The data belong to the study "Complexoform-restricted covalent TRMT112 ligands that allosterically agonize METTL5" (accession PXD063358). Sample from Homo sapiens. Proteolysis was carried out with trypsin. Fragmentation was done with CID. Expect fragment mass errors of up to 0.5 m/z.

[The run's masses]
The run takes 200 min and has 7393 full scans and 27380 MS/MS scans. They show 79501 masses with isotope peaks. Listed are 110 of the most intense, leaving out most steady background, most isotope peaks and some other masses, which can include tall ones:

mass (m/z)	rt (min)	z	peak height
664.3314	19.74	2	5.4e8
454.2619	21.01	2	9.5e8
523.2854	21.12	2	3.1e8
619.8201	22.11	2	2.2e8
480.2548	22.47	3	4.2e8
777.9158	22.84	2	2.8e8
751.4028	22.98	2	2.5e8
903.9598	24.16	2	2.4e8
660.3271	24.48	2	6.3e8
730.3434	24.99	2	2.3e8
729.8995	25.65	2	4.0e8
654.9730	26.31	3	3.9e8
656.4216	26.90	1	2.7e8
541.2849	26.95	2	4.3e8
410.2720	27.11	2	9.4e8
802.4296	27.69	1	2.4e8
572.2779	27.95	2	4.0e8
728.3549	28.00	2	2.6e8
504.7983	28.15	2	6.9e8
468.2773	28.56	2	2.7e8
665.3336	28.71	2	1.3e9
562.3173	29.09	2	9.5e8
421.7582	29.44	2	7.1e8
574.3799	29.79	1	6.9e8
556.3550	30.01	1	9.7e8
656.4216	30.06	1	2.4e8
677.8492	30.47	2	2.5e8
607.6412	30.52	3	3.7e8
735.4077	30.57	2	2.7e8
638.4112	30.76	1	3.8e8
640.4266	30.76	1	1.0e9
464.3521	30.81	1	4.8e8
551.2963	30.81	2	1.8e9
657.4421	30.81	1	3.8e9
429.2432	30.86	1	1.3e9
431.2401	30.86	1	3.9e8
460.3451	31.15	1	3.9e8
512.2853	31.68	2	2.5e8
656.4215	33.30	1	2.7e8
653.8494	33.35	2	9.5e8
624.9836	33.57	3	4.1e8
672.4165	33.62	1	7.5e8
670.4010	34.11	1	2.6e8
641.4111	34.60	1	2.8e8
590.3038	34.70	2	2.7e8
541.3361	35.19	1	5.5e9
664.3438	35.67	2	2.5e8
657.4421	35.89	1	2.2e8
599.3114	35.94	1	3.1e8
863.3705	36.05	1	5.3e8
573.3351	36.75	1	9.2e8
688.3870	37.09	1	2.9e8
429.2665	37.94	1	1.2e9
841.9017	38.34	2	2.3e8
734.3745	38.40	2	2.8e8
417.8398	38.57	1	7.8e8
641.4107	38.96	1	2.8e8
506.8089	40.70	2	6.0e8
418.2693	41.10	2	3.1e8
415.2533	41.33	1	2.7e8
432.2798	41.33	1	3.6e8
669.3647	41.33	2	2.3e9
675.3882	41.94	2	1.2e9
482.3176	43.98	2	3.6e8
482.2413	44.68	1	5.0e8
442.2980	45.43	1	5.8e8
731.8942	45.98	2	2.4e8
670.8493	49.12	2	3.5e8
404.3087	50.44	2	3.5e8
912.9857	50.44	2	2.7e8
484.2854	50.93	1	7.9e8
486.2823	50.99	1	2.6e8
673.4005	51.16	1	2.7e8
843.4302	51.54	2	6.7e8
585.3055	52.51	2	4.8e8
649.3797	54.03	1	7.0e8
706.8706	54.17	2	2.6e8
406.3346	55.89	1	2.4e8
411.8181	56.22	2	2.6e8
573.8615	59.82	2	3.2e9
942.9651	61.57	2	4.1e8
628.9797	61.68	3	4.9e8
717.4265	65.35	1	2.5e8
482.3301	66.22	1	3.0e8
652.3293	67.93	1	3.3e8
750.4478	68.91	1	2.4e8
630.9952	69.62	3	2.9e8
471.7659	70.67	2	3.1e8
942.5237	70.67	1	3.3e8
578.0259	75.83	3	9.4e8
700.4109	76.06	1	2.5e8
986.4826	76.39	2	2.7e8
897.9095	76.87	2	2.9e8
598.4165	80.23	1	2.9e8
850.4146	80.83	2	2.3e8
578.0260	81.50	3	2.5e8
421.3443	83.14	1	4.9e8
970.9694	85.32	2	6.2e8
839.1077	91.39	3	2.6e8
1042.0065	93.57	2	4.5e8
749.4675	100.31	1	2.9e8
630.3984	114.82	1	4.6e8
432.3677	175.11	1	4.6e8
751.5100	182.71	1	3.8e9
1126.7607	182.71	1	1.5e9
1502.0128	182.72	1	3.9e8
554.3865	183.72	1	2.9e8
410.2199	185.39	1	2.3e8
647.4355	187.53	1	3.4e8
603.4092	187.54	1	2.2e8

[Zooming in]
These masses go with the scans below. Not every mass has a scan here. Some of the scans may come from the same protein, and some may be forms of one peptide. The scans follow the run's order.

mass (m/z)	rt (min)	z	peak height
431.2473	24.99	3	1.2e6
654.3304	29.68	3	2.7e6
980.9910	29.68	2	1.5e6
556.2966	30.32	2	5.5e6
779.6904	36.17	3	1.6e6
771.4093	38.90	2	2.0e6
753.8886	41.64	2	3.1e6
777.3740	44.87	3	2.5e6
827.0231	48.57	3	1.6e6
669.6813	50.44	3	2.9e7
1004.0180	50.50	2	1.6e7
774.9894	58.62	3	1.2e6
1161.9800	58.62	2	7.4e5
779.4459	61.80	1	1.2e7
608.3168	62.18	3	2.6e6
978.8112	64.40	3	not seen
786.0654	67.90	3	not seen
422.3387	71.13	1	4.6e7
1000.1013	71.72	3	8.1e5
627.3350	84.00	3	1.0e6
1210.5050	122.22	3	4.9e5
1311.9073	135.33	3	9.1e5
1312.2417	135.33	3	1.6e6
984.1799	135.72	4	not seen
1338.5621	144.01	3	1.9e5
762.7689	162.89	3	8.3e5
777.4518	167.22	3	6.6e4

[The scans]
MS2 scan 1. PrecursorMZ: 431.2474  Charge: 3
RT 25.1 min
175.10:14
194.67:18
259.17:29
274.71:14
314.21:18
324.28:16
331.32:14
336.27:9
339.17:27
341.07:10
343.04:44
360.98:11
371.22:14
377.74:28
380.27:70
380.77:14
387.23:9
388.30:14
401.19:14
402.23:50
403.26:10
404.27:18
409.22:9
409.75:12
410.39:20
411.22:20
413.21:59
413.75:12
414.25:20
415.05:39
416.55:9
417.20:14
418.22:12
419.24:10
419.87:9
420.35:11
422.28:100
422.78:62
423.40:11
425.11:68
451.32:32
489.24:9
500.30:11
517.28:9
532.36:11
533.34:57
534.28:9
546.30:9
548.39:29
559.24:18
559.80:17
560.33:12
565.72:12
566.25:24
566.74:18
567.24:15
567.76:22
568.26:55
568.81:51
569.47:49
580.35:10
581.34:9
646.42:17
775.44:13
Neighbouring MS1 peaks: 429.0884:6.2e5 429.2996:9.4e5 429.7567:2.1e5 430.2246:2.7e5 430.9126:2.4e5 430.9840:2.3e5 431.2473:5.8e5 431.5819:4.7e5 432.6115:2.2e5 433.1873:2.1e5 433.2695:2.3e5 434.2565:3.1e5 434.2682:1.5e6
Ranking:
#1 [TMTpro]-VELEEGRR, 0.99
Protein: Transmembrane channel-like protein 8 (TMC8, Q8IU68)
Identified fragments: 380.27 -> y6++ | 533.34 -> b2+ | 259.17 -> y4++ | 559.24 -> b7++ | 404.27 -> b1+ | 646.42 -> b3+ or y5+ | 331.32 -> y2+ | 175.10 -> y1+ | 388.30 -> y3+ or b4++ | 775.44 -> b4+ | 534.28 -> b2+ iso1 | 517.28 -> y4+

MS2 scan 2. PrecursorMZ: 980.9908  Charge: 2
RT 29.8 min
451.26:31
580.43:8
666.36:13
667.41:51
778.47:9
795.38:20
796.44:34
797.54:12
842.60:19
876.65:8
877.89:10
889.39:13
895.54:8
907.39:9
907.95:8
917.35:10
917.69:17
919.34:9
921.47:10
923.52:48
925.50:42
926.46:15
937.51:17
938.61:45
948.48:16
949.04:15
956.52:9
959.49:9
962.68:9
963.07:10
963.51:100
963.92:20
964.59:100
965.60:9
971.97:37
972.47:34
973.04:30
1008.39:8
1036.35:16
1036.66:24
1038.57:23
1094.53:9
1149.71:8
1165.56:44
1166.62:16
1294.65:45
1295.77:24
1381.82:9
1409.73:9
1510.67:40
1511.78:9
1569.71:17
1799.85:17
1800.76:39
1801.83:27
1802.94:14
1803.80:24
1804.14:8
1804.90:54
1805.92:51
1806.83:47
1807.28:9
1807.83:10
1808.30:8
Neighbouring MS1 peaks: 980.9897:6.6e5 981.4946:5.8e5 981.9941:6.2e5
Ranking:
#1 [TMTpro]-SC[Carbamidomethyl]NEQIEESEK[TMTpro], 0.99
Protein: Protein SCAF11 (SCAF11, Q99590)
Identified fragments: 667.41 -> y3+ | 923.52 -> b5+ | 1294.65 -> b8+ | 1165.56 -> b7+ | 925.50 -> y5+ | 1510.67 -> b10+ | 971.97 -> precursor-H2O++ | 796.44 -> y4+ | 451.26 -> y1+ | 1036.66 -> b6+ | 1038.57 -> y6+ | 795.38 -> b4+ | 1569.71 -> y10+ | 1166.62 -> y7+ | 926.46 -> y5+ iso1 | 666.36 -> b3+ | 797.54 -> y4+ iso1 | 1409.73 -> y9+ | 778.47 -> y4-H2O+ or b4-NH3+ | 1511.78 -> b10+ iso1 | 580.43 -> y2+ | 1008.39 -> a6+

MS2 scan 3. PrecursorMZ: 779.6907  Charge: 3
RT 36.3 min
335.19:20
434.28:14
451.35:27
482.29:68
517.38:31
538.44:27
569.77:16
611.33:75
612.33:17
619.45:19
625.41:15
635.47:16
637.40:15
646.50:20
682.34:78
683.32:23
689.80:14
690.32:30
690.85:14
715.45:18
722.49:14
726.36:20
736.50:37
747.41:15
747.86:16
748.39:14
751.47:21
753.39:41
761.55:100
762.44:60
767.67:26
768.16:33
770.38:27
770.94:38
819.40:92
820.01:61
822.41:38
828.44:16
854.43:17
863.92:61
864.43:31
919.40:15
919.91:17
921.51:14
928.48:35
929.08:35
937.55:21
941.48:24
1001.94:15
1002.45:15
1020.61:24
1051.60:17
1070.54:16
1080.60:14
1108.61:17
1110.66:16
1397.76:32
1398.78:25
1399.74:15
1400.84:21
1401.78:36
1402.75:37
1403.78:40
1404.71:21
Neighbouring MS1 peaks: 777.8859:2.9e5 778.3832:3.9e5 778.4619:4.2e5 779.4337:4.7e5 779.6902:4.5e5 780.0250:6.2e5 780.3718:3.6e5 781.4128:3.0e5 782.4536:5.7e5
Ranking:
#1 [TMTpro]-ATGTSSGANSEESTAAEFC[Carbamidomethyl]R, 0.99
Protein: Stromal interaction molecule 1 (STIM1, Q13586)
Identified fragments: 819.40 -> b15-H2O++ | 682.34 -> y5+ | 611.33 -> y4+ | 482.29 -> y3+ | 863.92 -> b16++ | 753.39 -> y6+ | 736.50 -> y13++ | 928.48 -> b17++ | 941.48 -> y8+ | 683.32 -> y5+ iso1 | 937.55 -> b8+ | 335.19 -> y2+ | 854.43 -> y7+ | 1051.60 -> b9+ | 612.33 -> y4+ iso1 | 1070.54 -> y9+ | 635.47 -> b4+ | 569.77 -> b10++ | 828.44 -> b15++ | 919.40 -> b8-H2O+ or b17-H2O++ | 625.41 -> b11-H2O++ | 1001.94 -> b18++ | 722.49 -> b5+

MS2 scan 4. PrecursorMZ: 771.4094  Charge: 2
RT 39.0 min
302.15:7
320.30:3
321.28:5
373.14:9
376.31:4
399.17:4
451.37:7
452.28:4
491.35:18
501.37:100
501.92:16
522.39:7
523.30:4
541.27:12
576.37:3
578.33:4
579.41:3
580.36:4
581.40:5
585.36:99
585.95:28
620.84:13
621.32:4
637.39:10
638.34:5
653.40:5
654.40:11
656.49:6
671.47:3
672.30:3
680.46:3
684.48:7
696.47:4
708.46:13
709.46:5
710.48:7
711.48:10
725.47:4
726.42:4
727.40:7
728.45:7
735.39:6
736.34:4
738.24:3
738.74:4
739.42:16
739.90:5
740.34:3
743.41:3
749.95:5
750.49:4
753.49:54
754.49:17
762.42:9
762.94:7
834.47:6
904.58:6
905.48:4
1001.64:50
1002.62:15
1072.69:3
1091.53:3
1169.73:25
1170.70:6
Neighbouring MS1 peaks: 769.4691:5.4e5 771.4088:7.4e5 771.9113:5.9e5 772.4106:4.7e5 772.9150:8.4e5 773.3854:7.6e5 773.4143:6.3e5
Ranking:
#1 DDAAPAPPVADAK[TMTpro], 0.99
Protein: A-kinase anchor protein 1, mitochondrial (AKAP1, Q92667)
Identified fragments: 501.37 -> y7++ | 585.36 -> y9++ | 1001.64 -> y7+ | 1169.73 -> y9+ | 1002.62 -> y7+ iso1 | 620.84 -> y10++ | 708.46 -> y4+ | 541.27 -> b6+ | 637.39 -> y3+ | 373.14 -> b4+ | 762.42 -> precursor-H2O++ | 302.15 -> b3+ | 522.39 -> y2+ | 451.37 -> y1+ | 656.49 -> y11++ | 834.47 -> b9+ | 904.58 -> y6+ | 1170.70 -> y9+ iso1 | 735.39 -> b8+ | 709.46 -> y4+ iso1 | 638.34 -> b7+ | 905.48 -> b10+ | 1091.53 -> b12+ | 1072.69 -> y8+

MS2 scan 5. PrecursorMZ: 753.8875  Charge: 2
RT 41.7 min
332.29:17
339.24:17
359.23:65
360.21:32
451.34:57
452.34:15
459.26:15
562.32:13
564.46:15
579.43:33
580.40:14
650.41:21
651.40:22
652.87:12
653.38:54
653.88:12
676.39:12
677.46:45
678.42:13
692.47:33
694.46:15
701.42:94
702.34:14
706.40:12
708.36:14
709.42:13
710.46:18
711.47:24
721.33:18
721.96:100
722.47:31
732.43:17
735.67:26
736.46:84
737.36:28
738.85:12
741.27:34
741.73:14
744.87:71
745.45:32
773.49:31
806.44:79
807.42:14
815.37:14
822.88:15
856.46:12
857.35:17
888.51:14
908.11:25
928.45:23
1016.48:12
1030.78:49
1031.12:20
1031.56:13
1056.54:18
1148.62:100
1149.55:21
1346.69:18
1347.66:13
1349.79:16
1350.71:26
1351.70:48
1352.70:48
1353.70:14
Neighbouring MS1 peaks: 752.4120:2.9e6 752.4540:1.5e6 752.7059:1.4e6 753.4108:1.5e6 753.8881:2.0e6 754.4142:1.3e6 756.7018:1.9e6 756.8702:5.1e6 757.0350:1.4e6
Ranking:
#1 [TMTpro]-GESLDNLDSPR, 0.85
#2 another sequence or form, 0.15
Protein: LIM domain only protein 7 (LMO7, Q8WWI1)
Identified fragments: 1148.62 -> b8+ | 701.42 -> y6+ | 806.44 -> b5+ | 744.87 -> precursor-H2O++ | 359.23 -> y3+ | 1149.55 -> b8+ iso1 | 702.34 -> y6+ iso1 | 807.42 -> b5+ iso1 | 1016.48 -> y9+

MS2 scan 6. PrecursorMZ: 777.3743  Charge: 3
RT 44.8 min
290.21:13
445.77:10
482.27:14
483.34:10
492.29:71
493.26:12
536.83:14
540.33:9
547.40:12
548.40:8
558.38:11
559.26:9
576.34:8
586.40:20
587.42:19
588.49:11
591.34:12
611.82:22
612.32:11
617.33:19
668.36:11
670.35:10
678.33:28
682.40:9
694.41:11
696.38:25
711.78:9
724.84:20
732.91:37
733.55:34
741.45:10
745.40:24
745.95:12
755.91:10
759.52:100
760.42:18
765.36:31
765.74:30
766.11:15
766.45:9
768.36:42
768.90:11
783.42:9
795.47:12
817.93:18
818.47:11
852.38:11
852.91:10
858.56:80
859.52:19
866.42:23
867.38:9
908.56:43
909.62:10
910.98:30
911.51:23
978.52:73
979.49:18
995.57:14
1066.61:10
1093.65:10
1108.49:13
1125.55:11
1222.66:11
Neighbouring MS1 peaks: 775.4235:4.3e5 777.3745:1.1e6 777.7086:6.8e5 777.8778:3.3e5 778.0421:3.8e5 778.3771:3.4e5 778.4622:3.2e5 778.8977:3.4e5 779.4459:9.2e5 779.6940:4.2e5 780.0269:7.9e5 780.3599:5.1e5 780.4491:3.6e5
Ranking:
#1 [TMTpro]-EIM[Oxidation]TLGQENQTSSVSDDR, 0.99
Protein: Sentrin-specific protease 5 (SENP5, Q96HI0)
Identified fragments: 759.52 -> y14-H2O++ | 492.29 -> y4+ | 908.56 -> b5+ | 768.36 -> y14++ | 732.91 -> b10++ | 765.36 -> y7+ | 910.98 -> b14-H2O++ | 678.33 -> y6+ | 866.42 -> y8+ | 817.93 -> b12-H2O++ | 290.21 -> y2+ | 1108.49 -> y10+ | 547.40 -> b2+ | 591.34 -> y5+ | 493.26 -> y4+ iso1 | 795.47 -> b4+ | 694.41 -> b3+ | 1222.66 -> b8+ | 909.62 -> b5+ iso1 | 1093.65 -> b7+ | 783.42 -> b11++ | 711.78 -> y13++ | 867.38 -> y8+ iso1

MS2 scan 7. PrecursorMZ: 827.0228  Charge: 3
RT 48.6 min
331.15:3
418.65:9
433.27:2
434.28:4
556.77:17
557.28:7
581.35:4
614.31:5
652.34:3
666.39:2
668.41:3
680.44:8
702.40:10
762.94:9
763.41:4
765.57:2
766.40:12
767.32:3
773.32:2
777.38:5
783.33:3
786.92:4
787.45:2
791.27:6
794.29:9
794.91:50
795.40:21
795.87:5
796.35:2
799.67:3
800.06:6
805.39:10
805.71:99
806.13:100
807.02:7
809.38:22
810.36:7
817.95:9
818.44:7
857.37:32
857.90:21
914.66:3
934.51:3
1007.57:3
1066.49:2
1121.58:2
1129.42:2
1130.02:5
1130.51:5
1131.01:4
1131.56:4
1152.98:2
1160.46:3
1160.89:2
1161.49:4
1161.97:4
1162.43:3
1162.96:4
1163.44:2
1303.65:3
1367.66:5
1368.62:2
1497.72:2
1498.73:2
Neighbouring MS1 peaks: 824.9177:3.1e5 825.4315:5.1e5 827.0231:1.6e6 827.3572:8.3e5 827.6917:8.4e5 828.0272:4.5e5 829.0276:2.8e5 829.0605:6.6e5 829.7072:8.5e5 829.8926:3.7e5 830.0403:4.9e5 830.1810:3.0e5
Ranking:
#1 [TMTpro]-QM[Oxidation]ADGGWGEDFESC[Carbamidomethyl]EERR, 0.99
Protein: Lanosterol synthase (LSS, P48449)
Identified fragments: 857.37 -> y14++ | 795.40 -> a5+ | 556.77 -> y8++ | 766.40 -> b4+ | 805.39 -> b5-H2O+ | 418.65 -> y6++ | 818.44 -> y6-H2O+ | 1367.66 -> b10+ | 614.31 -> y9++ | 767.32 -> b4+ iso1 | 331.15 -> y2+ | 1066.49 -> b7+ | 433.27 -> b1+ | 1152.98 -> b17++ | 1368.62 -> b10+ iso1

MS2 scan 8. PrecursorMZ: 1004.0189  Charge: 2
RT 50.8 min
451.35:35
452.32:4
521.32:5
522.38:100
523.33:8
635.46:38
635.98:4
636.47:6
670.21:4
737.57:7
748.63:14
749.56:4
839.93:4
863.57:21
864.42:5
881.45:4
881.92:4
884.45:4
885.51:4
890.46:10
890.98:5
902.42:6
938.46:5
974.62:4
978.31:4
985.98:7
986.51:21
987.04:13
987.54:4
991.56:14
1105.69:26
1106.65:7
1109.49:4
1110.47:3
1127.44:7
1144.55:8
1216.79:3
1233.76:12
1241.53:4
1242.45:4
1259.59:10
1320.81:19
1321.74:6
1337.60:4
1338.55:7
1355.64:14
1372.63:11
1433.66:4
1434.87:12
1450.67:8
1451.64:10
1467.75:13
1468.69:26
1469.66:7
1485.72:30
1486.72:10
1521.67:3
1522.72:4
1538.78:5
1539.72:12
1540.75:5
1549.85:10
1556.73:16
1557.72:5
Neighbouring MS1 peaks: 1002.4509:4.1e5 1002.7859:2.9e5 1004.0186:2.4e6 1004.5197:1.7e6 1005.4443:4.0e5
Ranking:
#1 NLTEDNSQNQDLIAK[TMTpro], 0.99
Protein: Ataxin-10 (ATXN10, Q9UBB4)
Identified fragments: 522.38 -> y2+ | 635.46 -> y3+ | 451.35 -> y1+ | 1485.72 -> b13+ | 1105.69 -> y7+ | 1468.69 -> b13-NH3+ | 863.57 -> y5+ | 1320.81 -> y9+ | 1556.73 -> b14+ | 748.63 -> y4+ | 1355.64 -> b12-NH3+ | 991.56 -> y6+ | 1467.75 -> b13-H2O+ | 1434.87 -> y10+ | 1233.76 -> y8+ | 1539.72 -> b14-NH3+ | 1372.63 -> b12+ | 1486.72 -> b13+ iso1 | 1549.85 -> y11+ | 890.46 -> y13++ | 1259.59 -> b11+ | 523.33 -> y2+ iso1 | 1144.55 -> b10+ | 1469.66 -> b13-NH3+ iso1 | 1106.65 -> y7+ iso1 | 1127.44 -> b10-NH3+ | 1321.74 -> y9+ iso1 | 902.42 -> b8+ | 864.42 -> y5+ iso1 | 1557.72 -> b14+ iso1 | 1538.78 -> b14-H2O+ | 1540.75 -> b14-NH3+ iso1 | 1242.45 -> b11-NH3+ | 974.62 -> y6-NH3+ | 884.45 -> b8-H2O+ | 839.93 -> y12++ | 452.32 -> y1+ iso1 | 1241.53 -> b11-H2O+ | 670.21 -> b6-NH3+ | 749.56 -> y4+ iso1 | 1216.79 -> y8-NH3+

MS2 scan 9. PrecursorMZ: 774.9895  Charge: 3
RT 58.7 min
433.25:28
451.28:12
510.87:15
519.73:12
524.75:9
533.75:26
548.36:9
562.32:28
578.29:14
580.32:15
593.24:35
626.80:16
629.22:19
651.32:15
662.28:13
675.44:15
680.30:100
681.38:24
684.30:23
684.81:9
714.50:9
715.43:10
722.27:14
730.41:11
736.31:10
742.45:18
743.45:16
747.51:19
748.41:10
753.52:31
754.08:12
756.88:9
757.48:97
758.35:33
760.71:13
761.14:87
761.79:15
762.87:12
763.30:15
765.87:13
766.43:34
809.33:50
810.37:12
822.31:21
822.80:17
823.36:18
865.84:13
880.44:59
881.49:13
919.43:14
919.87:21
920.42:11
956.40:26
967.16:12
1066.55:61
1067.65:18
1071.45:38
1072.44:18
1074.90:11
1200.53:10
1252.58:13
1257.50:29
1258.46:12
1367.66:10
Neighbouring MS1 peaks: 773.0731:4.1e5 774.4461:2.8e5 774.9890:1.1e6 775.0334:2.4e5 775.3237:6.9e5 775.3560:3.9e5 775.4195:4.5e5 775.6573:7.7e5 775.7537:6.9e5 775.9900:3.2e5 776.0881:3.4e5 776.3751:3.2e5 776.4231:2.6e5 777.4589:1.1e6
Against scan 7, this peptide measures about 156.10 Da lighter. The peaks in common include scan 7's b4+, b7+ and b10+. Shifted by that mass, divided by the ion's charge: scan 7's b17++ to 1074.90 (b16++ here).
Ranking:
#1 [TMTpro]-QM[Oxidation]ADGGWGEDFESC[Carbamidomethyl]EER, 0.99
Protein: Lanosterol synthase (LSS, P48449)
Identified fragments: 680.30 -> y5+ | 1066.55 -> b7+ | 880.44 -> b6+ | 809.33 -> y6+ | 1071.45 -> y8+ | 593.24 -> y4+ | 766.43 -> b4+ | 1257.50 -> y10+ | 562.32 -> b8++ or b2-H2O+ | 433.25 -> y3+ or b1+ | 956.40 -> y7+ | 681.38 -> y5+ iso1 | 684.30 -> b10++ | 822.31 -> b12++ | 629.22 -> y10++ | 1067.65 -> b7+ iso1 | 1072.44 -> y8+ iso1 | 626.80 -> b9++ | 651.32 -> b3+ | 675.44 -> b10-H2O++ | 580.32 -> b2+ | 722.27 -> y11++ | 881.49 -> b6+ iso1 | 1252.58 -> b9+ | 865.84 -> b13++ | 662.28 -> y5-H2O+ | 810.37 -> y6+ iso1 | 1258.46 -> y10+ iso1 | 1074.90 -> b16++ | 1367.66 -> b10+ | 1200.53 -> y9+

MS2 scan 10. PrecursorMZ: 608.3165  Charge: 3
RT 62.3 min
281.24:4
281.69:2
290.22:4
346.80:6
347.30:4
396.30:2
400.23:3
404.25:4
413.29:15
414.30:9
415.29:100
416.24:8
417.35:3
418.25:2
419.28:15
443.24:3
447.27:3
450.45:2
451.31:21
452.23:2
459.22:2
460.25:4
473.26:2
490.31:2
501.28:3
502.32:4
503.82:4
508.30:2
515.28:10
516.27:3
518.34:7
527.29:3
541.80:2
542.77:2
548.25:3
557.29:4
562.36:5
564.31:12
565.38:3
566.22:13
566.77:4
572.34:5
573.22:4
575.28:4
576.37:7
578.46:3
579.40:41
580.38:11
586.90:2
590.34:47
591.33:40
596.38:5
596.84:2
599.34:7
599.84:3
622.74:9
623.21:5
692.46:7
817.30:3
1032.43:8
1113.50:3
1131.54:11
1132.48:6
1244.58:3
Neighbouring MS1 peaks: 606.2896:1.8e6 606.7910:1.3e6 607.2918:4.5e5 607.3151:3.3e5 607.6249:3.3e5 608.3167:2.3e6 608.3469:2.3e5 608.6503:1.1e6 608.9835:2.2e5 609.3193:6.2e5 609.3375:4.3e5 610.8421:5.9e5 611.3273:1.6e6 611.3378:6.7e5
Ranking:
#1 ETENDDLTNVIQK[TMTpro], 0.75
#2 another sequence or form, 0.25
Protein: Importin-7 (IPO7, O95373), if the peptide is right
Identified fragments: 579.40 -> y2+ | 451.31 -> y1+ | 566.22 -> b10++ | 580.38 -> y2+ iso1 | 1131.54 -> b10+ | 622.74 -> b11++ | 1032.43 -> b9+ | 692.46 -> y3+ | 346.80 -> y3++ | 1132.48 -> b10+ iso1 | 562.36 -> y2-NH3+ | 290.22 -> y2++ | 557.29 -> b10-H2O++ | 503.82 -> y6++ | 817.30 -> b7+ | 1113.50 -> b10-H2O+ | 1244.58 -> b11+ | 452.23 -> y1+ iso1 | 396.30 -> y4++

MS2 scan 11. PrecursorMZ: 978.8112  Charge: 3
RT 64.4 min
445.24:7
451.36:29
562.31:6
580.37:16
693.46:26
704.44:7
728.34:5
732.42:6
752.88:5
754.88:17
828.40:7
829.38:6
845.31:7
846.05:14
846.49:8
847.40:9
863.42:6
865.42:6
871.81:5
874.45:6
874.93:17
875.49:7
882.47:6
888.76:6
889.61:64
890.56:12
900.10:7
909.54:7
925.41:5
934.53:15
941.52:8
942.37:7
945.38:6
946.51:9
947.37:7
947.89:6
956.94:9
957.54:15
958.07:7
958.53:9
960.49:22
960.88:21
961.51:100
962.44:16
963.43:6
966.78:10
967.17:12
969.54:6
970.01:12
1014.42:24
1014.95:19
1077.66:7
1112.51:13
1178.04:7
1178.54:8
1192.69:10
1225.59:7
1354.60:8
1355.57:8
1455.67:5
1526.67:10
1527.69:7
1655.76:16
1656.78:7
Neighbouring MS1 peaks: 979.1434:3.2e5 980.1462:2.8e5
Ranking:
#1 [TMTpro]-SSSNDSVDEETAESDTSPVLEK[TMTpro], 0.99
Protein: Protein SCAF11 (SCAF11, Q99590)
Identified fragments: 889.61 -> y5+ | 451.36 -> y1+ | 693.46 -> y3+ | 1014.42 -> b17-H2O++ | 754.88 -> b12-H2O++ | 1655.76 -> b13+ | 580.37 -> y2+ | 1112.51 -> b19-H2O++ | 890.56 -> y5+ iso1 | 1526.67 -> b12+ | 1192.69 -> y8+ | 1354.60 -> b10+ | 1355.57 -> b10+ iso1 | 846.49 -> y13-H2O++ | 1077.66 -> y7+ | 1527.69 -> b12+ iso1 | 1656.78 -> b13+ iso1 | 445.24 -> y5++ | 1178.04 -> b20++ | 1225.59 -> b9+ | 828.40 -> b13++ | 882.47 -> b6+ | 865.42 -> b6-NH3+ | 562.31 -> y2-H2O+ | 871.81 -> b14++ | 728.34 -> b11++ | 1455.67 -> b11+

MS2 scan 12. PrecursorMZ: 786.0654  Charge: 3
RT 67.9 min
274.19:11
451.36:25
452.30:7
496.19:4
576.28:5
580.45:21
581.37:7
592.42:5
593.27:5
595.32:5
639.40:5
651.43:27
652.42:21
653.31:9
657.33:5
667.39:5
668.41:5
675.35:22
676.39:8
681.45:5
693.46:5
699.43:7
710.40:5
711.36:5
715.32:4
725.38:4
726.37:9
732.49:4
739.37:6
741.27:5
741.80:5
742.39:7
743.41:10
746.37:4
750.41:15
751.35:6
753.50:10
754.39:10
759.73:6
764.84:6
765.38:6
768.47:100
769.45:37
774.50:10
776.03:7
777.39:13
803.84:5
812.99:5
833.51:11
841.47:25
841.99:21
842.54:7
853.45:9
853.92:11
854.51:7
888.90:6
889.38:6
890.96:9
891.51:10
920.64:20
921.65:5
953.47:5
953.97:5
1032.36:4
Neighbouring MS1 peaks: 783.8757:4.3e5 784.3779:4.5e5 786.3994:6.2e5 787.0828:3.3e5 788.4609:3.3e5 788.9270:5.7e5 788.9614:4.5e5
Ranking:
#1 SSSSQVVGPVQEEEYVAEK[TMTpro], 0.99
Protein: A-kinase anchor protein 1, mitochondrial (AKAP1, Q92667)
Identified fragments: 651.43 -> y3+ | 841.47 -> y12++ | 451.36 -> y1+ | 675.35 -> b7+ | 580.45 -> y2+ | 750.41 -> y4+ | 890.96 -> y13++ | 853.45 -> b16++ | 676.39 -> b7+ iso1 | 452.30 -> y1+ iso1 | 581.37 -> y2+ iso1 | 751.35 -> y4+ iso1 | 888.90 -> b17++ | 657.33 -> b7-H2O+ | 576.28 -> b6+ | 953.47 -> b18++ | 812.99 -> y11++

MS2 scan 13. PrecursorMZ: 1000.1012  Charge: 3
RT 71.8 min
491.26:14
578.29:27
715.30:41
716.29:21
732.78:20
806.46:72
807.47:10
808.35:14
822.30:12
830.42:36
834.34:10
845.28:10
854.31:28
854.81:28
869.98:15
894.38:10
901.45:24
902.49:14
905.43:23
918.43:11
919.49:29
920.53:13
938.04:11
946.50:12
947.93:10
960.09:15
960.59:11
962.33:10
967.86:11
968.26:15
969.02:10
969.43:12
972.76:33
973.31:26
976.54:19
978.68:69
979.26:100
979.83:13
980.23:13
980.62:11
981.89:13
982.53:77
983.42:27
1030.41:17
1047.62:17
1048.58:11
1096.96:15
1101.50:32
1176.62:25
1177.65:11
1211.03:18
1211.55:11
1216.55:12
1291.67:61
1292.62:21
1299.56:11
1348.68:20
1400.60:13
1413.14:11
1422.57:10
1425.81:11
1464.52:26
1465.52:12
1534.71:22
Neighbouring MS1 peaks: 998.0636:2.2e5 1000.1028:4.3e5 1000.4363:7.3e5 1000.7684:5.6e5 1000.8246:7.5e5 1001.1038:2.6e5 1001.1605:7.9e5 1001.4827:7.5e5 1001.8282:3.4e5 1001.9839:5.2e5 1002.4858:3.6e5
Ranking:
#1 [TMTpro]-GELSDLGAEDGWTM[Oxidation]DAEADHSGGSDR, 0.99
Protein: A-kinase anchor protein 1, mitochondrial (AKAP1, Q92667)
Identified fragments: 806.46 -> b5+ | 1291.67 -> b10+ | 715.30 -> y7+ | 830.42 -> y8+ | 1101.50 -> y11+ | 919.49 -> b6+ | 854.81 -> y16++ | 578.29 -> y6+ | 1464.52 -> y14+ | 1176.62 -> b9+ | 901.45 -> y9+ | 1534.71 -> b12+ | 716.29 -> y7+ iso1 | 1292.62 -> b10+ iso1 | 1348.68 -> b11+ | 732.78 -> y14++ | 976.54 -> b7+ or y18++ | 1211.03 -> b20++ | 1047.62 -> b8+ | 1030.41 -> y10+ | 1096.96 -> y21++ | 491.26 -> y5+ or b2+ | 902.49 -> y9+ iso1 | 920.53 -> b6+ iso1 | 1216.55 -> y12+ | 1465.52 -> y14+ iso1 | 1177.65 -> b9+ iso1 | 1048.58 -> b8+ iso1 | 807.47 -> b5+ iso1

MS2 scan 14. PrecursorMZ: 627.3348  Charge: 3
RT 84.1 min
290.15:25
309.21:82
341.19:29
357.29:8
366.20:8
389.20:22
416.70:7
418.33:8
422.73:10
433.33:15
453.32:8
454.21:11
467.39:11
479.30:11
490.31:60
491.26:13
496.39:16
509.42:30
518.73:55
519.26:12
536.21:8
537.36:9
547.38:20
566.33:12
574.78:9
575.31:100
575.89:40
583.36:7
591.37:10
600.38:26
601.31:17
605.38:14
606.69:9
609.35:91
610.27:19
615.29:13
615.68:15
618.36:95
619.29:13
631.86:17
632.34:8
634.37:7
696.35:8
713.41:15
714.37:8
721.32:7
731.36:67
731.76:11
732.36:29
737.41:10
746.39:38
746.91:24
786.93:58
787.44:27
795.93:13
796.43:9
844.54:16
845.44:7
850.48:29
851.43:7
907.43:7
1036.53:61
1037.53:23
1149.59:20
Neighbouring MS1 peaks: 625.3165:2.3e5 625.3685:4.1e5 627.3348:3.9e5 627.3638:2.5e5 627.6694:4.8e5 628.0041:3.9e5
Ranking:
#1 [TMTpro]-LESSEGEIIQTVDR, 0.99
Protein: Protein SCAF11 (SCAF11, Q99590)
Identified fragments: 575.31 -> b8++ | 618.36 -> y5+ | 731.36 -> y6+ | 1036.53 -> b7+ | 490.31 -> y4+ | 786.93 -> b12-H2O++ | 518.73 -> b7++ | 746.39 -> b11++ | 850.48 -> b5+ | 600.38 -> y5-H2O+ | 290.15 -> y2+ | 1037.53 -> b7+ iso1 | 389.20 -> y3+ | 1149.59 -> b8+ | 547.38 -> b2+ | 631.86 -> b9++ | 844.54 -> y7+ | 713.41 -> y6-H2O+ | 795.93 -> b12++ | 619.29 -> y5+ iso1 | 491.26 -> y4+ iso1 | 566.33 -> b8-H2O++ | 731.76 -> y13++ | 422.73 -> y7++ | 737.41 -> b11-H2O++ | 696.35 -> b10++ | 366.20 -> y6++ | 418.33 -> b1+ | 634.37 -> b3+ | 907.43 -> b6+ | 721.32 -> b4+ | 845.44 -> y7+ iso1 | 851.43 -> b5+ iso1

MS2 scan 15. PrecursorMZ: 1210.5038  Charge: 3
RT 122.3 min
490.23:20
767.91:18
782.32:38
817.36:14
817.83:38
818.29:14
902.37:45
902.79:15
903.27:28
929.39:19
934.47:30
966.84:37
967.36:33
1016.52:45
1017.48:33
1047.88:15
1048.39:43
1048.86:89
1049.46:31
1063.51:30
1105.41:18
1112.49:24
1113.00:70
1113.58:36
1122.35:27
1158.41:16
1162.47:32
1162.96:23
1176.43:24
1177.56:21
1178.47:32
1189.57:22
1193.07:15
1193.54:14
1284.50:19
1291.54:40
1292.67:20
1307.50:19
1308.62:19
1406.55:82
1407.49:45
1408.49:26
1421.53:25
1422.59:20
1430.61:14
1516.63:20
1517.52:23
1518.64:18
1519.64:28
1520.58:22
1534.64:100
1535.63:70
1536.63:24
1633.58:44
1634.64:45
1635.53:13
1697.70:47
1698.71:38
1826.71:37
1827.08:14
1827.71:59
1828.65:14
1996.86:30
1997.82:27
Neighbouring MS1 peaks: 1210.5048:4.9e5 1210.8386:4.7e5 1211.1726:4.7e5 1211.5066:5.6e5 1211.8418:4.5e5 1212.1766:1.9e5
Ranking:
#1 LGLDAGDEYEDENLYEGLNLDDC[Carbamidomethyl]SM[Oxidation]YEDISR, 0.99
Protein: B-cell antigen receptor complex-associated protein alpha chain (CD79A, P11912)
Identified fragments: 1534.64 -> b14+ | 1048.86 -> y17++ | 1406.55 -> y11+ | 1535.63 -> b14+ iso1 | 1697.70 -> b15+ | 1016.52 -> y8+ | 1407.49 -> y11+ iso1 | 902.37 -> y15++ | 1634.64 -> y13+ iso1 | 1633.58 -> y13+ | 1291.54 -> y10+ | 782.32 -> y6+ | 1698.71 -> b15+ iso1 | 1826.71 -> b16+ | 966.84 -> y16++ | 1017.48 -> y8+ iso1 | 1178.47 -> b11+ | 1162.47 -> y19++ | 1063.51 -> b10+ | 1996.86 -> b18+ | 934.47 -> b9+ | 1519.64 -> y12+ | 1997.82 -> b18+ iso1 | 1421.53 -> b13+ | 1112.49 -> b20++ | 1176.43 -> y9+ | 1520.58 -> y12+ iso1 | 1177.56 -> y9+ iso1 | 1516.63 -> b14-H2O+ | 1422.59 -> b13+ iso1 | 1292.67 -> y10+ iso1 | 490.23 -> y4+ | 929.39 -> y7+ | 1307.50 -> b12+ | 1308.62 -> b12+ iso1 | 1284.50 -> y21++ | 767.91 -> b14++ | 1105.41 -> y18++ | 1158.41 -> y9-H2O+ | 817.36 -> y13++

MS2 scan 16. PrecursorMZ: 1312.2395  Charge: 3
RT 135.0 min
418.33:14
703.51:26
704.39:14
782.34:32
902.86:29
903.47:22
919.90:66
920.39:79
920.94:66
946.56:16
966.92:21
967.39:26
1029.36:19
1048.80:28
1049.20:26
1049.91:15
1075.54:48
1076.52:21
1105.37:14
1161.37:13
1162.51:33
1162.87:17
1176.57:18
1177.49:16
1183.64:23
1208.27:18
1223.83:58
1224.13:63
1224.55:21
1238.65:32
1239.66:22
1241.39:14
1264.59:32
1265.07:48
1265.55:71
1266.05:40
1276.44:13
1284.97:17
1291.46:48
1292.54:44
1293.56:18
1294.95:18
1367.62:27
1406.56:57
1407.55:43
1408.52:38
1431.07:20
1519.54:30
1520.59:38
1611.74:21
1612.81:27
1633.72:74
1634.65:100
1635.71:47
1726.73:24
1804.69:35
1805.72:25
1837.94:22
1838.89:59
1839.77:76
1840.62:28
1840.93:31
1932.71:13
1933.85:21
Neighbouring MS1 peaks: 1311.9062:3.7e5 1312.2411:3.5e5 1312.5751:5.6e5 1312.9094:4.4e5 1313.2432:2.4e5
Against scan 15, the neutral mass is about 305.21 Da heavier. Shared peaks include scan 15's y10+, y11+, y12+, y15++, y17++, y18++, y19++ and y21++. Moved by the same mass, divided by the ion's charge: that scan's b20++ to 1265.55.
Ranking:
#1 [TMTpro]-LGLDAGDEYEDENLYEGLN[Deamidated]LDDC[Carbamidomethyl]SM[Oxidation]YEDISR, 0.55
#2 [TMTpro]-LGLDAGDEYEDENLYEGLNLDDC[Carbamidomethyl]SM[Oxidation]YEDISR isolated at M+1, 0.15
#3 [TMTpro]-LGLDAGDEYEDEN[Deamidated]LYEGLNLDDC[Carbamidomethyl]SM[Oxidation]YEDISR, 0.10
#4 another sequence or form, 0.20
Protein: B-cell antigen receptor complex-associated protein alpha chain (CD79A, P11912)
Identified fragments for the first candidate: 1634.65 -> y13+ | 1839.77 -> b14+ iso1 | 1265.55 -> b20++ | 1838.89 -> b14+ | 1406.56 -> y11+ | 1291.46 -> y10+ | 1075.54 -> b8+ | 1635.71 -> y13+ iso1 | 1292.54 -> y10+ iso1 | 1407.55 -> y11+ iso1 | 1804.69 -> y15+ | 1162.51 -> y19++ | 782.34 -> y6+ | 1238.65 -> b9+ | 1519.54 -> y12+ | 902.86 -> y15++ | 1048.80 -> y17++ | 1367.62 -> b10+ | 703.51 -> b4+ | 967.39 -> y16++ | 1805.72 -> y15+ iso1 | 1239.66 -> b9+ iso1 | 1076.52 -> b8+ iso1 | 1611.74 -> b12+ | 1933.85 -> y16+ | 1431.07 -> y23++ | 1176.57 -> y9+ | 1284.97 -> y21++ | 1177.49 -> y9+ iso1 | 946.56 -> b7+ | 704.39 -> b4+ iso1 | 418.33 -> b1+ | 1105.37 -> y18++

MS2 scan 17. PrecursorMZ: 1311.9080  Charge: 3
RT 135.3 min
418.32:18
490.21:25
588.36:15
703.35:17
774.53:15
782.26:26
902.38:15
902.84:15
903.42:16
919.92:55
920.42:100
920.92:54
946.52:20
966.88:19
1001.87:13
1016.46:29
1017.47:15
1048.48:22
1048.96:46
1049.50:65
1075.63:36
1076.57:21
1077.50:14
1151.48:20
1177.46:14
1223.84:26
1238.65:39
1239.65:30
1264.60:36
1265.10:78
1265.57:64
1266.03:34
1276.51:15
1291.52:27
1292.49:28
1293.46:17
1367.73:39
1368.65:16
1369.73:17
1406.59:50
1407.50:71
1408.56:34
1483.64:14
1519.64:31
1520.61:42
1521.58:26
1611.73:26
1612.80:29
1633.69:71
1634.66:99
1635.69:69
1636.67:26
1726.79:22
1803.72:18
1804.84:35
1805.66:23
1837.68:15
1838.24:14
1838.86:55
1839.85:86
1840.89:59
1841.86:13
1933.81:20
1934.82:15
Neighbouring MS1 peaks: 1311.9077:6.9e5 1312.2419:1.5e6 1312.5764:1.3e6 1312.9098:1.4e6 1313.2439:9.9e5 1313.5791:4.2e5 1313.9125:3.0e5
Compared with scan 15, this peptide measures about 304.21 Da heavier. Recurring here: that scan's y8+, y10+, y11+, y12+, y13+, y15++, y16++ and y17++. Moved by the same mass, divided by the ion's charge: that scan's b9+ to 1238.65, b10+ to 1367.73, b12+ to 1611.73, b14+ to 1838.86, b14++ to 919.92.
Ranking:
#1 [TMTpro]-LGLDAGDEYEDENLYEGLNLDDC[Carbamidomethyl]SM[Oxidation]YEDISR, 0.99
Protein: B-cell antigen receptor complex-associated protein alpha chain (CD79A, P11912)
Identified fragments: 1265.10 -> b20++ | 1633.69 -> y13+ | 919.92 -> b14++ | 1838.86 -> b14+ | 1406.59 -> y11+ | 1238.65 -> b9+ | 1367.73 -> b10+ | 1075.63 -> b8+ | 1519.64 -> y12+ | 1239.65 -> b9+ iso1 | 1612.80 -> b12+ iso1 | 1016.46 -> y8+ | 1291.52 -> y10+ | 782.26 -> y6+ | 1611.73 -> b12+ | 490.21 -> y4+ | 1048.48 -> y17++ | 1076.57 -> b8+ iso1 | 1151.48 -> b18++ | 946.52 -> b7+ | 966.88 -> y16++ | 1803.72 -> y15+ | 418.32 -> b1+ | 703.35 -> b4+ | 1368.65 -> b10+ iso1 | 1017.47 -> y8+ iso1 | 902.84 -> y15++ | 774.53 -> b5+ | 588.36 -> b3+ | 1001.87 -> b15++

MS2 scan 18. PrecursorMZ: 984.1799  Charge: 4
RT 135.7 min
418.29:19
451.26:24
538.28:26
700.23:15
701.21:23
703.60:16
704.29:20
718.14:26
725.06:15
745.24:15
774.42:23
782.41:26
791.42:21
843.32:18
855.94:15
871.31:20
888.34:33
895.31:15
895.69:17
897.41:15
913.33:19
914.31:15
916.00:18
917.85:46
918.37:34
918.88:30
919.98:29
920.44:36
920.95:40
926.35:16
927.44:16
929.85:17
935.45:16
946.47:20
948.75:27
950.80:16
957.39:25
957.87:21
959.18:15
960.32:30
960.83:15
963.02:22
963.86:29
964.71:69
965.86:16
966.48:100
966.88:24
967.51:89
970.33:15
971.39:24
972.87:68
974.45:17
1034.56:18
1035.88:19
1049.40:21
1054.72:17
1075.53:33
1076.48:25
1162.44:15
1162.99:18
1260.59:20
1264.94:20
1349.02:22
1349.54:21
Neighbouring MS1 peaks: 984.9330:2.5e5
The same neutral mass as scan 17, in a different charge state and at about the same time. Recurring here: that scan's b1+, b5+, b7+, b8+, b20++, y6+ and y16++.
Ranking:
#1 [TMTpro]-LGLDAGDEYEDENLYEGLNLDDC[Carbamidomethyl]SM[Oxidation]YEDISR, 0.90
Protein: B-cell antigen receptor complex-associated protein alpha chain (CD79A, P11912)
Identified fragments: 1075.53 -> b8+ | 782.41 -> y6+ | 1076.48 -> b8+ iso1 | 966.88 -> y16++ | 774.42 -> b5+ | 1349.02 -> y22++ | 1349.54 -> b10-H2O+ | 946.47 -> b7+ | 1264.94 -> b20++ | 418.29 -> b1+ | 703.60 -> b4+ or y11++ | 1162.44 -> y19++

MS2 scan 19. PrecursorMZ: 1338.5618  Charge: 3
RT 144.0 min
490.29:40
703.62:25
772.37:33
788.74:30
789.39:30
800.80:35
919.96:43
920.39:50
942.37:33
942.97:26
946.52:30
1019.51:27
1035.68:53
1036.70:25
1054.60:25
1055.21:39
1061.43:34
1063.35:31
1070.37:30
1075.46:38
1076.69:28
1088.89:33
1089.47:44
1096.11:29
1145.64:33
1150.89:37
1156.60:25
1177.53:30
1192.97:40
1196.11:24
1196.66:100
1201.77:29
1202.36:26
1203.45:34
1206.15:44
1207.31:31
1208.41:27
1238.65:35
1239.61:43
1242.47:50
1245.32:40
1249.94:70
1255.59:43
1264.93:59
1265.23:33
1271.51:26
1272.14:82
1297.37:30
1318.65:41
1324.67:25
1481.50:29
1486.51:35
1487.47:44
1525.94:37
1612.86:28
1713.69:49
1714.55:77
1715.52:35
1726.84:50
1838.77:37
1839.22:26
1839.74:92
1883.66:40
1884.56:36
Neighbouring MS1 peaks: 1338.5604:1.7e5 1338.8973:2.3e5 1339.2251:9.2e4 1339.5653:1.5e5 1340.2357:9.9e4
Compared with scan 17, this peptide measures about 79.96 Da heavier. Recurring here: scan 17's b4+, b7+, b8+, b9+, b14+, b20++ and y4+. Shifted by that mass, divided by the ion's charge: that scan's y11+ to 1486.51, y15+ to 1883.66, y15++ to 942.37, y17++ to 1088.89.
Ranking:
#1 [TMTpro]-LGLDAGDEYEDENLYEGLNLDDC[Carbamidomethyl]S[Phospho]M[Oxidation]YEDISR, 0.55
#2 [TMTpro]-LGLDAGDEYEDENLYEGLNLDDC[Carbamidomethyl]SM[Oxidation]YEDIS[Phospho]R, 0.25
#3 [TMTpro]-LGLDAGDEYEDENLYEGLNLDDC[Carbamidomethyl]SM[Oxidation]Y[Phospho]EDISR, 0.05
#4 another sequence or form, 0.15
Protein: B-cell antigen receptor complex-associated protein alpha chain (CD79A, P11912)
Identified fragments for the first candidate: 1264.93 -> b20++ | 1713.69 -> y13+ or y28++ | 1255.59 -> b20-H2O++ | 490.29 -> y4+ | 1883.66 -> y15+ | 1075.46 -> b8+ | 1150.89 -> b18++ | 1838.77 -> b14+ | 1884.56 -> y15+ iso1 | 1238.65 -> b9+ | 1486.51 -> y11+ | 1088.89 -> y17++ | 942.37 -> y15++ | 946.52 -> b7+ | 1201.77 -> y19++ | 1096.11 -> y18-H3PO4++ or y8+ | 703.62 -> b4+

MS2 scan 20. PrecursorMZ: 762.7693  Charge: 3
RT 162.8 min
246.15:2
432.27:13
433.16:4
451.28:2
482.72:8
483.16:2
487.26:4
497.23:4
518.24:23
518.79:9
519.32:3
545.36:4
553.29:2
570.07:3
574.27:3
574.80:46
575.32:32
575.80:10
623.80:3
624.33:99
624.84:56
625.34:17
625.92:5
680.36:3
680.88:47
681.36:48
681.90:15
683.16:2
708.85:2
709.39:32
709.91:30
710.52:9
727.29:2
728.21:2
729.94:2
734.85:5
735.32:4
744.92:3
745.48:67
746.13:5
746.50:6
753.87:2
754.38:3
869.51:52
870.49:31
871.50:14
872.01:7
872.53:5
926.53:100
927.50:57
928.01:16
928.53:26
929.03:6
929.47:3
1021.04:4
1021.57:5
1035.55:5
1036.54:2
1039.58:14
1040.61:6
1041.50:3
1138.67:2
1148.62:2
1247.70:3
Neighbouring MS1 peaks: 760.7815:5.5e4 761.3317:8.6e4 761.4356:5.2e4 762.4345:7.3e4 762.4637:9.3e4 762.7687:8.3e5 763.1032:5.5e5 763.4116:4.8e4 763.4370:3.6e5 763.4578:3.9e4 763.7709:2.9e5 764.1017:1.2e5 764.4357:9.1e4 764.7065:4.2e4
Ranking:
#1 [TMTpro]-M[Oxidation]TPSNIAIVLGPNLLWAR, 0.99
Protein: Rho GTPase-activating protein 17 (ARHGAP17, Q68EM7)
Identified fragments: 926.53 -> y8+ | 624.33 -> b9++ | 927.50 -> y8+ iso1 | 869.51 -> y7+ | 681.36 -> b10++ | 574.80 -> b8++ | 709.39 -> b11++ | 870.49 -> y7+ iso1 | 518.24 -> b7++ | 928.01 -> b15++ | 1039.58 -> y9+ | 432.27 -> y3+ | 1040.61 -> y9+ iso1 | 1035.55 -> b7+ | 433.16 -> y3+ iso1 | 545.36 -> y4+ | 1021.04 -> b16++ | 1247.70 -> b9+ | 570.07 -> y10++ | 1148.62 -> b8+ | 1138.67 -> y10+ | 553.29 -> b2+ | 1036.54 -> b7+ iso1 | 246.15 -> y2+

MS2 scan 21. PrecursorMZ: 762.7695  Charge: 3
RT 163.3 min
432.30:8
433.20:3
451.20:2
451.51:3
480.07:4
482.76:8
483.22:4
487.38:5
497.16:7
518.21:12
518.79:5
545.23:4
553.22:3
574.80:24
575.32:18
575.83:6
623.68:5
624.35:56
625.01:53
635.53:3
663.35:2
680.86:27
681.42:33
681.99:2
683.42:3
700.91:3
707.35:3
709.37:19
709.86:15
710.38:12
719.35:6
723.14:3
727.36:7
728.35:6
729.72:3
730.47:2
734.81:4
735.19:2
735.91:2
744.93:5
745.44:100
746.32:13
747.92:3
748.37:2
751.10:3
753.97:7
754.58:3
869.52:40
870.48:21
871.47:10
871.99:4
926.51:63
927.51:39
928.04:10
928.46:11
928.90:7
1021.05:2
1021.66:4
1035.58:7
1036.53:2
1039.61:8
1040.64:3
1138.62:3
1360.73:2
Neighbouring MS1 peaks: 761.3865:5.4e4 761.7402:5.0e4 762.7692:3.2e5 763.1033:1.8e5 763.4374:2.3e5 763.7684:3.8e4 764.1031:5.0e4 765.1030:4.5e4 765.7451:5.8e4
Same precursor as scan 20 and at about the same time. Recurring here: scan 20's b15++, b16++, y3+, y4+, y7+, y8+, y9+ and y10+.
Ranking:
#1 [TMTpro]-M[Oxidation]TPSNIAIVLGPNLLWAR, 0.90
Protein: Rho GTPase-activating protein 17 (ARHGAP17, Q68EM7)
Identified fragments: 926.51 -> y8+ | 624.35 -> b9++ | 869.52 -> y7+ | 927.51 -> y8+ iso1 | 680.86 -> b10++ | 574.80 -> b8++ | 870.48 -> y7+ iso1 | 709.37 -> b11++ or a4+ | 518.21 -> b7++ | 928.04 -> b15++ | 1039.61 -> y9+ | 482.76 -> b6++ | 432.30 -> y3+ | 1035.58 -> b7+ | 719.35 -> b4-H2O+ | 545.23 -> y4+ | 1040.64 -> y9+ iso1 | 1138.62 -> y10+ | 433.20 -> y3+ iso1 | 553.22 -> b2+ | 1036.53 -> b7+ iso1 | 1021.05 -> b16++ | 1360.73 -> b10+

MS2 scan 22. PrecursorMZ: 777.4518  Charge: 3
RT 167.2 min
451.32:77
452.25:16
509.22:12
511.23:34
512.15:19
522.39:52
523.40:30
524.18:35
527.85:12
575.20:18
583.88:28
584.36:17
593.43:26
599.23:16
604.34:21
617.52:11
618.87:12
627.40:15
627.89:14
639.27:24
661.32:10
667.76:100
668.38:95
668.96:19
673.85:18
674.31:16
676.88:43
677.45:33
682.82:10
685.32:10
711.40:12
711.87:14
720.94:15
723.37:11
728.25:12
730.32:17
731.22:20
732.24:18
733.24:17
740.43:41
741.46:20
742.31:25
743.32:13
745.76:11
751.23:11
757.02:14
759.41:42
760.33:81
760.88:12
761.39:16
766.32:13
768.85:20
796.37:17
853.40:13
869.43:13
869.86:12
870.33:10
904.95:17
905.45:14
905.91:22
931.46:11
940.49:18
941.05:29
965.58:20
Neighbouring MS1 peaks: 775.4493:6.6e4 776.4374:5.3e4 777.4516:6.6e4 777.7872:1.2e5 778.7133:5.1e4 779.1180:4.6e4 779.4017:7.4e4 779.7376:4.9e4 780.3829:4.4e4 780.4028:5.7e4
Ranking:
#1 [TMTpro]-FM[Oxidation]PVGLIAGASLLM[Oxidation]AAK[TMTpro], 0.99
Protein: Transmembrane protein 14B (TMEM14B, Q9NUH8) (or a close relative)
Identified fragments: 668.38 -> a3+ | 451.32 -> y1+ | 522.39 -> y2+ | 740.43 -> y4+ | 593.43 -> y3+ | 965.58 -> b6+ | 741.46 -> y4+ iso1

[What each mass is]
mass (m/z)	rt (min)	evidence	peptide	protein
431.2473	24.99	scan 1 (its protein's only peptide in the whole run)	[TMTpro]-VELEEGRR	TMC8 (rests on one peptide)
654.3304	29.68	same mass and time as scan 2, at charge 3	[TMTpro]-SC[Carbamidomethyl]NEQIEESEK[TMTpro]	SCAF11
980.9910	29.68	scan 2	[TMTpro]-SC[Carbamidomethyl]NEQIEESEK[TMTpro]	SCAF11
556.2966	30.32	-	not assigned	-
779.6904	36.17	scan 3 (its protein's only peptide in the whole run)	[TMTpro]-ATGTSSGANSEESTAAEFC[Carbamidomethyl]R	STIM1 (rests on one peptide)
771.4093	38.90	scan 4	DDAAPAPPVADAK[TMTpro]	AKAP1
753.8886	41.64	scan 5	[TMTpro]-GESLDNLDSPR	LMO7
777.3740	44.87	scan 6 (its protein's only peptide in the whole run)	[TMTpro]-EIM[Oxidation]TLGQENQTSSVSDDR	SENP5 (rests on one peptide)
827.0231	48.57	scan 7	[TMTpro]-QM[Oxidation]ADGGWGEDFESC[Carbamidomethyl]EERR	LSS
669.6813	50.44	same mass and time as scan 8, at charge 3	NLTEDNSQNQDLIAK[TMTpro]	ATXN10
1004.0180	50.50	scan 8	NLTEDNSQNQDLIAK[TMTpro]	ATXN10
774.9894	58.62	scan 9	[TMTpro]-QM[Oxidation]ADGGWGEDFESC[Carbamidomethyl]EER	LSS
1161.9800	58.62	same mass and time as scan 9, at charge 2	[TMTpro]-QM[Oxidation]ADGGWGEDFESC[Carbamidomethyl]EER	LSS
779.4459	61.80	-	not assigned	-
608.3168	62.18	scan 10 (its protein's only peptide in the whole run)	ETENDDLTNVIQK[TMTpro] (uncertain)	IPO7, if the peptide is right (rests on one peptide)
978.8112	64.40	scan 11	[TMTpro]-SSSNDSVDEETAESDTSPVLEK[TMTpro]	SCAF11
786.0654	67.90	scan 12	SSSSQVVGPVQEEEYVAEK[TMTpro]	AKAP1
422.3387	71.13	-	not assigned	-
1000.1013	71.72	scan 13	[TMTpro]-GELSDLGAEDGWTM[Oxidation]DAEADHSGGSDR	AKAP1
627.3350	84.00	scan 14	[TMTpro]-LESSEGEIIQTVDR	SCAF11
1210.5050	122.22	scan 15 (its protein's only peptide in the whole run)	LGLDAGDEYEDENLYEGLNLDDC[Carbamidomethyl]SM[Oxidation]YEDISR	CD79A (rests on one peptide)
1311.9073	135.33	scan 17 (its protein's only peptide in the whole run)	[TMTpro]-LGLDAGDEYEDENLYEGLNLDDC[Carbamidomethyl]SM[Oxidation]YEDISR	CD79A (rests on one peptide)
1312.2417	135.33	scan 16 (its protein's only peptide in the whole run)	[TMTpro]-LGLDAGDEYEDENLYEGLN[Deamidated]LDDC[Carbamidomethyl]SM[Oxidation]YEDISR (modification uncertain)	CD79A (rests on one peptide)
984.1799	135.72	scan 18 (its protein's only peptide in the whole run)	[TMTpro]-LGLDAGDEYEDENLYEGLNLDDC[Carbamidomethyl]SM[Oxidation]YEDISR	CD79A (rests on one peptide)
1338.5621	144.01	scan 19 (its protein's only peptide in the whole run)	[TMTpro]-LGLDAGDEYEDENLYEGLNLDDC[Carbamidomethyl]S[Phospho]M[Oxidation]YEDISR (site uncertain)	CD79A (rests on one peptide)
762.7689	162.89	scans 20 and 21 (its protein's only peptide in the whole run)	[TMTpro]-M[Oxidation]TPSNIAIVLGPNLLWAR	ARHGAP17 (rests on one peptide)
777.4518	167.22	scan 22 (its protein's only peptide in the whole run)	[TMTpro]-FM[Oxidation]PVGLIAGASLLM[Oxidation]AAK[TMTpro]	TMEM14B (or a close relative) (rests on one peptide)

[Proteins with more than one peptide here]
- Scans 2, 11 and 14: 3 peptides of Protein SCAF11 (SCAF11, Q99590). These scans cover residues 400-421, 449-459 and 611-624 of its 1463 residues.
- Scans 4, 12 and 13: 3 peptides of A-kinase anchor protein 1, mitochondrial (AKAP1, Q92667). These scans cover residues 248-266, 282-294 and 550-575 of its 903 residues.
- Scans 7 and 9: 2 peptides of Lanosterol synthase (LSS, P48449). These scans cover residues 623-640 of its 732 residues.